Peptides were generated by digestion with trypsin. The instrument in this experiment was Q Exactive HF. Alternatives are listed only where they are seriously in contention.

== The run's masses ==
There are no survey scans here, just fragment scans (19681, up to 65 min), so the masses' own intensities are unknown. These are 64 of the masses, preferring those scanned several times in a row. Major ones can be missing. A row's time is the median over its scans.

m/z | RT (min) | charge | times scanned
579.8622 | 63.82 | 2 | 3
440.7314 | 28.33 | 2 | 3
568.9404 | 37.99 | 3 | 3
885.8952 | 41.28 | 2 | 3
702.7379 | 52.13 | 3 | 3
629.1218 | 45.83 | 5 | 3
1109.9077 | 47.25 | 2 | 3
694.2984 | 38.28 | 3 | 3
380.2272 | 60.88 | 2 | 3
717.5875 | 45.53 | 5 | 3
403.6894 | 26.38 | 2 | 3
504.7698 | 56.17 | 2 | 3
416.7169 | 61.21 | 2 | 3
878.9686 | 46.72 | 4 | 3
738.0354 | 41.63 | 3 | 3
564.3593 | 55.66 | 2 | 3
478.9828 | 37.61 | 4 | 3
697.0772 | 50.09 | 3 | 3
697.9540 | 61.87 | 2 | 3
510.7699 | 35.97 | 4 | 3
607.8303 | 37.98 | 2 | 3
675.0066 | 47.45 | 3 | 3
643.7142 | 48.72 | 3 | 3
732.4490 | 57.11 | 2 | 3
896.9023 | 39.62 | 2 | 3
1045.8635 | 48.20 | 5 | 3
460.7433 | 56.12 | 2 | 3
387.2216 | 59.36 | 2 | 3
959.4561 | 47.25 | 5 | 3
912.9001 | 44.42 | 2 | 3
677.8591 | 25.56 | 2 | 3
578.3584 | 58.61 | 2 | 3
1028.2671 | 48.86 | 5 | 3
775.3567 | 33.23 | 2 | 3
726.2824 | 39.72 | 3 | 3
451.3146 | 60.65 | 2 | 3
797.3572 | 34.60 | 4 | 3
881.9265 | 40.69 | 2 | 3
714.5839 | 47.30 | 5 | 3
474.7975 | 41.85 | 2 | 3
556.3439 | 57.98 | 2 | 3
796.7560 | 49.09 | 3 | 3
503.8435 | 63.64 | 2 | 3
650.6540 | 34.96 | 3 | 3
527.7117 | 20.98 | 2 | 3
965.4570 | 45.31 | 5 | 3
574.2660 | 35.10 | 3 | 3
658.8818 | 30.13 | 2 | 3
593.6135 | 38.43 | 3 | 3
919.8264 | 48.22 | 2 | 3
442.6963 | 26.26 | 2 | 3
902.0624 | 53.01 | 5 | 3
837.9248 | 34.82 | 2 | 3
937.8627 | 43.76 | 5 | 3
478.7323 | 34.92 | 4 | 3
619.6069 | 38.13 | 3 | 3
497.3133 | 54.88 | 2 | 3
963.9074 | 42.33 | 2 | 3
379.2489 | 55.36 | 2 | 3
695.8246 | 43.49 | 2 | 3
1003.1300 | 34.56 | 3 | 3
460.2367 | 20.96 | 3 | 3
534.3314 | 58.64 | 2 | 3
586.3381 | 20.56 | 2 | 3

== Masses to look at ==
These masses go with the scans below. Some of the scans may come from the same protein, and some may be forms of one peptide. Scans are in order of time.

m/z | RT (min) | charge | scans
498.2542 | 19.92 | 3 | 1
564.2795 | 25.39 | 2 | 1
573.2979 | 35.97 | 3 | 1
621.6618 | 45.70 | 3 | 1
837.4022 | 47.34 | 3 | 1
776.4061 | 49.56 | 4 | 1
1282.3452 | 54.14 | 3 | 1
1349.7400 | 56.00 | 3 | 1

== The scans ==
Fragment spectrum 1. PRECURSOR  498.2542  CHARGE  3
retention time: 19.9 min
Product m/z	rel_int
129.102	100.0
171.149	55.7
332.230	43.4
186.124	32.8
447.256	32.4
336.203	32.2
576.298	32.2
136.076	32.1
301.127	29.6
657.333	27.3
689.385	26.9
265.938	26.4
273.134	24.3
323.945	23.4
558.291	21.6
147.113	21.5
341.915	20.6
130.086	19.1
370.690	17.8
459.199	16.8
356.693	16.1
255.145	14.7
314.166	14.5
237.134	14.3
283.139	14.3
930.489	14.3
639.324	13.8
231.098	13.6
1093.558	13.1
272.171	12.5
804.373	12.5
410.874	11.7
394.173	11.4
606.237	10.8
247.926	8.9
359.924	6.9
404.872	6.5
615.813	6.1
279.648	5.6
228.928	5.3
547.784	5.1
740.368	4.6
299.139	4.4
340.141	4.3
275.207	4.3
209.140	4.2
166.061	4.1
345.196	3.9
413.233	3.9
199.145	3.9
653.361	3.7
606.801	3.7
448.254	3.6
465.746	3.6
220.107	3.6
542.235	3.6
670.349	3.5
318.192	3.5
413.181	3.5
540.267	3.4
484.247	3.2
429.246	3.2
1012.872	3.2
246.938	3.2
Peptide: VVHYTGM[Oxidation]LEDGKK - 99%
Interpreted peaks: 147.113: y1 +K, 275.207: y2 +K, 332.230: y3 +G, 447.256: y4 +D, 576.298: y5 +E, 689.385: y6 +L, 345.196: y6^2+, 199.145: b2 +VV, 336.203: b3 +H, 657.333: b6 +YTG, 804.373: b7 +M[Oxidation], 129.102: y1-H2O, 130.086: y1-NH3, 429.246: y4-H2O, 558.291: y5-H2O, 279.648: y5-H2O^2+, 930.489: y9-CH4SO, 1093.558: y10-CH4SO, 318.192: b3-H2O, 639.324: b6-H2O, 171.149: a2, 186.124: int(GK), 209.140: int(VH-CO), 237.134: int(VH), 273.134: int(HY-CO), 301.127: int(HY), 459.199: int(HYTG), 136.076: imm. Y

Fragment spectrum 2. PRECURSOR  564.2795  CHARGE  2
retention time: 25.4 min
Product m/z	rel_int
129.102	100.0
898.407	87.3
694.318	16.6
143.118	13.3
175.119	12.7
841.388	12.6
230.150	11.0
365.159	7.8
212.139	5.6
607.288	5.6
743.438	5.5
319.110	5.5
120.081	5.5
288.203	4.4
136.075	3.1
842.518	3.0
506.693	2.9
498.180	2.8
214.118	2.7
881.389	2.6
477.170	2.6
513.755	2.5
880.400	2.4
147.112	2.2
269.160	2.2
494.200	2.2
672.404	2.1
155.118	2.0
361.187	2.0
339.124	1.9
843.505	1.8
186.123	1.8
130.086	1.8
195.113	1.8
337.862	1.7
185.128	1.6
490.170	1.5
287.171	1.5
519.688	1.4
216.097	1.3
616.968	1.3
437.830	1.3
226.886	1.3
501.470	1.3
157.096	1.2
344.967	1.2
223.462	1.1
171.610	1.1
Peptide: TKGFSLESCR - 99%
Interpreted peaks: 175.119: y1 +R, 365.159: y3 +SC, 494.200: y4 +E, 607.288: y5 +L, 694.318: y6 +S, 841.388: y7 +F, 898.407: y8 +G, 513.755: y9^2+ +K, 230.150: b2 +TK, 287.171: b3 +G, 880.400: y8-H2O, 881.389: y8-NH3, 212.139: b2-H2O, 269.160: b3-H2O, 186.123: int(KG), 120.081: imm. F

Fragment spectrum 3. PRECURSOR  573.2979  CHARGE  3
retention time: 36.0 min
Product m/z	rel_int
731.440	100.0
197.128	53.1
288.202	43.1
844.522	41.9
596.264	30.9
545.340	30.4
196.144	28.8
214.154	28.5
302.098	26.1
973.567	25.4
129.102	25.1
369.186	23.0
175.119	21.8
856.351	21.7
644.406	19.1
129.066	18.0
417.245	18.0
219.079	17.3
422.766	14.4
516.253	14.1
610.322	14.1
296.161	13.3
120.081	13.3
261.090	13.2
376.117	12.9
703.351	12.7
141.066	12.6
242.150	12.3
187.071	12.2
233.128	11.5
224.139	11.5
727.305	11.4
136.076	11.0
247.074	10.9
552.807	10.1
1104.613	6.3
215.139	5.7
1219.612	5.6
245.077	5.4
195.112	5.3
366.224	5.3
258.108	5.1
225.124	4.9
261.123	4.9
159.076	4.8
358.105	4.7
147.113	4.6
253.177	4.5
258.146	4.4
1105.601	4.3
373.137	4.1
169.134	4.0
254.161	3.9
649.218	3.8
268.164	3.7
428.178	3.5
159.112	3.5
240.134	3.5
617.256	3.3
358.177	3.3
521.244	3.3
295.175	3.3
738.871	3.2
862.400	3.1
Peptide: QLAGEDMEISVKELR - 99%
Interpreted peaks: 175.119: y1 +R, 288.202: y2 +L, 417.245: y3 +E, 545.340: y4 +K, 644.406: y5 +V, 731.440: y6 +S, 366.224: y6^2+, 844.522: y7 +I, 422.766: y7^2+, 973.567: y8 +E, 1104.613: y9 +M, 552.807: y9^2+, 610.322: y10^2+ +D, 703.351: y12^2+ +GE, 738.871: y13^2+ +A, 242.150: b2 +QL, 224.139: b2-H2O, 225.124: b2-NH3, 295.175: b3-H2O, 296.161: b3-NH3, 596.264: b6-H2O, 727.305: b7-H2O, 856.351: b8-H2O, 214.154: a2, 129.066: int(AG), 159.076: int(GE-CO), 187.071: int(GE), 219.079: int(DM-CO), 240.134: int(KE-H2O), 245.077: int(ED), 247.074: int(DM), 258.108: int(AGE), 258.146: int(KE), 261.090: int(ME), 302.098: int(GED), 358.105: int(EDM-H2O), 373.137: int(AGED), 376.117: int(EDM)

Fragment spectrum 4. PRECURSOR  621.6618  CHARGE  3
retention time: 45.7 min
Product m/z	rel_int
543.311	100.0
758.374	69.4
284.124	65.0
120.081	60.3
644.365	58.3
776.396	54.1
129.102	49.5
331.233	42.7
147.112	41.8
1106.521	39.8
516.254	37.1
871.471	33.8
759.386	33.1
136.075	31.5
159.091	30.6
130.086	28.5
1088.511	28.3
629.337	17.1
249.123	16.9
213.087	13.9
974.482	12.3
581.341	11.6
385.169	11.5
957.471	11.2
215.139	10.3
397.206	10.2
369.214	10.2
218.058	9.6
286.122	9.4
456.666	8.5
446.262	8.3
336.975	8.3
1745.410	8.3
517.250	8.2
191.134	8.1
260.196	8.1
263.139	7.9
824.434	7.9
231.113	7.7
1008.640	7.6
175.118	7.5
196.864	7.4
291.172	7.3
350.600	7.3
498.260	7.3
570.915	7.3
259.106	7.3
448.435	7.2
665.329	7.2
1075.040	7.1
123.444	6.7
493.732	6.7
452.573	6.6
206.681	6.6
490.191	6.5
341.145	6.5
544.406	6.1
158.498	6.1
Peptide: EFTRLEICNLTPDALK - 99%
Interpreted peaks: 147.112: y1 +K, 260.196: y2 +L, 331.233: y3 +A, 446.262: y4 +D, 543.311: y5 +P, 644.365: y6 +T, 871.471: y8 +NL, 974.482: y9 +C, 776.396: b6, 1106.521: b9 +ICN, 129.102: y1-H2O, 130.086: y1-NH3, 957.471: y9-NH3, 259.106: b2-H2O, 516.254: b4-H2O, 517.250: b4-NH3, 629.337: b5-H2O, 758.374: b6-H2O, 1088.511: b9-H2O, 249.123: a2, 213.087: int(PD), 215.139: int(LT), 218.058: int(CN), 284.124: int(PDA), 385.169: int(TPDA), 397.206: int(PDAL), 120.081: imm. F

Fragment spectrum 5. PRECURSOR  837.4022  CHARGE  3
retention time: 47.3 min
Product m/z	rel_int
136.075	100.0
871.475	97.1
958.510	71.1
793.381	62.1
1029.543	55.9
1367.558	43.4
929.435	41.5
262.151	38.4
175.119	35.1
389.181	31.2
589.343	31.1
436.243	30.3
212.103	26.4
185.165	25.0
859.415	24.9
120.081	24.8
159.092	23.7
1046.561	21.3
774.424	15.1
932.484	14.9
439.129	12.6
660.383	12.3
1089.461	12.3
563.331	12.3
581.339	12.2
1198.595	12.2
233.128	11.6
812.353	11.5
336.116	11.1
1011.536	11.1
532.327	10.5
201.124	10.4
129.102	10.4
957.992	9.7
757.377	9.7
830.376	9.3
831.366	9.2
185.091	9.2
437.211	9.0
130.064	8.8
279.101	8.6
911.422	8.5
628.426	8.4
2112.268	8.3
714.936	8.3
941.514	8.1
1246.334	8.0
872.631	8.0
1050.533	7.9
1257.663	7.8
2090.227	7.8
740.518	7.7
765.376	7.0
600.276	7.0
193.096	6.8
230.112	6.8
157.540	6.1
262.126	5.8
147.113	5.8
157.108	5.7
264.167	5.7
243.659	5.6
Peptide: EGLHYTEVCGYDIASPNAGPLFR via the M+1 peak - 99%
Interpreted peaks: 175.119: y1 +R, 532.327: y4 +PLF, 589.343: y5 +G, 660.383: y6 +A, 774.424: y7 +N, 871.475: y8 +P, 436.243: y8^2+, 958.510: y9 +S, 1029.543: y10 +A, 1257.663: y12 +DI, 437.211: b4, 600.276: b5 +Y, 830.376: b7 +TE, 929.435: b8 +V, 1089.461: b10 +CG, 1367.558: b12 +YD, 157.108: y1-H2O, 1011.536: y10-H2O, 812.353: b7-H2O, 911.422: b8-H2O, 185.091: int(SP), 212.103: int(PN), 336.116: int(GYD), 439.129: int(CGYD), 120.081: imm. F, 136.075: imm. Y

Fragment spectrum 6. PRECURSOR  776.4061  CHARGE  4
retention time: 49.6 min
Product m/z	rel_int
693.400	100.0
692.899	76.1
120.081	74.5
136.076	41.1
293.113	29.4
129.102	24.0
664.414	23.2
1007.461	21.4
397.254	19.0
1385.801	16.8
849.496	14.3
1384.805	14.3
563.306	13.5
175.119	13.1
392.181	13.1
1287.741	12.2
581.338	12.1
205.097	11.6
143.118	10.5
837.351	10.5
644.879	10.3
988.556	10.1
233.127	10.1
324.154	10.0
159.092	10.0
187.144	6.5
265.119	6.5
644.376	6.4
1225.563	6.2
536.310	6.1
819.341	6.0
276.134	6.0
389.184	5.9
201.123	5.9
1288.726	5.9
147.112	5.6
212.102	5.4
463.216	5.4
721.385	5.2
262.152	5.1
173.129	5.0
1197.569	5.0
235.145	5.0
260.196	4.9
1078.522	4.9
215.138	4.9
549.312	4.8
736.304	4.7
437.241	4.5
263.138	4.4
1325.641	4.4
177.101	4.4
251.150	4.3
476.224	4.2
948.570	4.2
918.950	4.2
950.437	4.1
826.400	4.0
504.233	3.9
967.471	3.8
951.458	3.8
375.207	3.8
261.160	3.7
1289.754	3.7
Peptide: FGRDMETIGFAVYEVPPELVGQPAVHLK via the M+3 peak - 99%
Interpreted peaks: 147.112: y1 +K, 260.196: y2 +L, 397.254: y3 +H, 664.414: y6 +PAV, 849.496: y8 +GQ, 948.570: y9 +V, 1287.741: y12 +PEL, 644.376: y12^2+, 1384.805: y13 +P, 692.899: y13^2+, 205.097: b2 +FG, 476.224: b4 +RD, 736.304: b6 +ME, 837.351: b7 +T, 950.437: b8 +I, 1007.461: b9 +G, 504.233: b9^2+, 1225.563: b11 +FA, 129.102: y1-H2O, 819.341: b7-H2O, 177.101: a2, 1197.569: a11, 187.144: int(TI-CO), 215.138: int(TI), 235.145: int(VY-CO), 251.150: int(HL), 263.138: int(VY), 265.119: int(YE-CO), 276.134: int(GFA), 293.113: int(YE), 324.154: int(PPE), 392.181: int(VYE), 437.241: int(PPEL), 463.216: int(AVYE), 536.310: int(PPELV), 120.081: imm. F, 136.076: imm. Y, 644.879: y12^2+ isotope, 693.400: y13^2+ isotope, 1385.801: y13 isotope

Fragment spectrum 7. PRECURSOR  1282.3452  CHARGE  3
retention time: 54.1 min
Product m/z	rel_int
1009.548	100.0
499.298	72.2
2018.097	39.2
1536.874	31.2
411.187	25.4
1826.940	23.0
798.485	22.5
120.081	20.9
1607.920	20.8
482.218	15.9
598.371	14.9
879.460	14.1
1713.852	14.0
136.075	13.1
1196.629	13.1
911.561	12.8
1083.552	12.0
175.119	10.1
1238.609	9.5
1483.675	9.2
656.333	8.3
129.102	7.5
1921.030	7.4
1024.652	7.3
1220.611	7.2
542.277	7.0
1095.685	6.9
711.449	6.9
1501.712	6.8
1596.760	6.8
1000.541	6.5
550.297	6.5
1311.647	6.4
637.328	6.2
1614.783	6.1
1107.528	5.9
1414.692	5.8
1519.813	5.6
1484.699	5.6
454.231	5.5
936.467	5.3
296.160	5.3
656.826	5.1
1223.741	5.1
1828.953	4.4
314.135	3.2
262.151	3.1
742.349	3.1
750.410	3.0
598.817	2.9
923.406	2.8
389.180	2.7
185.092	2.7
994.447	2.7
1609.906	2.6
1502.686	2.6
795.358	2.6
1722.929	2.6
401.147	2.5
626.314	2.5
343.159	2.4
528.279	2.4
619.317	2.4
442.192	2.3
Peptide: GELLHSLEGFLDCSLVLPPTDAPSEQALLSLVPVQR via the M+1 peak - 99%
Interpreted peaks: 175.119: y1 +R, 499.298: y4 +PVQ, 598.371: y5 +V, 711.449: y6 +L, 798.485: y7 +S, 911.561: y8 +L, 1024.652: y9 +L, 1095.685: y10 +A, 1223.741: y11 +Q, 1536.874: y14 +PSE, 1607.920: y15 +A, 1722.929: y16 +D, 1921.030: y18 +PT, 2018.097: y19 +P, 1009.548: y19^2+, 550.297: b5, 637.328: b6 +S, 750.410: b7 +L, 879.460: b8 +E, 936.467: b9 +G, 1083.552: b10 +F, 542.277: b10^2+, 1196.629: b11 +L, 598.817: b11^2+, 1311.647: b12 +D, 656.333: b12^2+, 1414.692: b13 +C, 1501.712: b14 +S, 1614.783: b15 +L, 1713.852: b16 +V, 1826.940: b17 +L, 1000.541: y19-H2O^2+, 619.317: b6-H2O, 1483.675: b14-H2O, 742.349: b14-H2O^2+, 1596.760: b15-H2O, 185.092: int(PS), 296.160: int(PPT), 314.135: int(PTD), 411.187: int(PPTD), 442.192: int(PSEQ), 626.314: int(PSEQAL), 120.081: imm. F

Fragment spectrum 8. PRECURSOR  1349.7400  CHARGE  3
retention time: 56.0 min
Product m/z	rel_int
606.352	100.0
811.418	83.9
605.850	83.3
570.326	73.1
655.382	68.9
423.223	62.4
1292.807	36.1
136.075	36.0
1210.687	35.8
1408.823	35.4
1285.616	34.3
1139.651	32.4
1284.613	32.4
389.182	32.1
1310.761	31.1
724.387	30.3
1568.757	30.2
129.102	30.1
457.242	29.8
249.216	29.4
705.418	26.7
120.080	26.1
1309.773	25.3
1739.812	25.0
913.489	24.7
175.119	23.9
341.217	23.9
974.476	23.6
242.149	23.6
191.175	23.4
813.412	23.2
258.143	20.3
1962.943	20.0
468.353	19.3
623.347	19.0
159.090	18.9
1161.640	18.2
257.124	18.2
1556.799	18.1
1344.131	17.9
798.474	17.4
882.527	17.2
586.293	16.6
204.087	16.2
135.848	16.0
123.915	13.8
Peptide: SPAYRQPILIAVVLQLSQQLSGINAVFYYSTSIFEK via the M+3 peak - 85%
Interpreted peaks: 423.223: y3 +FEK, 623.347: y5 +SI, 724.387: y6 +T, 811.418: y7 +S, 974.476: y8 +Y, 1284.613: y10 +FY, 1568.757: y13 +NAV, 913.489: b8, 457.242: b8^2+, 1139.651: b10 +LI, 570.326: b10^2+, 1210.687: b11 +A, 605.850: b11^2+, 1309.773: b12 +V, 655.382: b12^2+, 1408.823: b13 +V, 129.102: y1-H2O, 258.143: y2-H2O, 242.149: int(LQ), 257.124: int(QQ), 341.217: int(VLQ), 120.080: imm. F, 136.075: imm. Y, 606.352: b11^2+ isotope, 1285.616: y10 isotope

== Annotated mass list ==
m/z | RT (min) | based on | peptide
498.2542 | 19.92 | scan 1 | VVHYTGM[Oxidation]LEDGKK
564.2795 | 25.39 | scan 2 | TKGFSLESCR
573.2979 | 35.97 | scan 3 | QLAGEDMEISVKELR
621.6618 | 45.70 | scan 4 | EFTRLEICNLTPDALK
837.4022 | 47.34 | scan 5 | EGLHYTEVCGYDIASPNAGPLFR via the M+1 peak
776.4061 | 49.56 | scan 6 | FGRDMETIGFAVYEVPPELVGQPAVHLK via the M+3 peak
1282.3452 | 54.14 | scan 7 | GELLHSLEGFLDCSLVLPPTDAPSEQALLSLVPVQR via the M+1 peak
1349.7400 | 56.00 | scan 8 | SPAYRQPILIAVVLQLSQQLSGINAVFYYSTSIFEK via the M+3 peak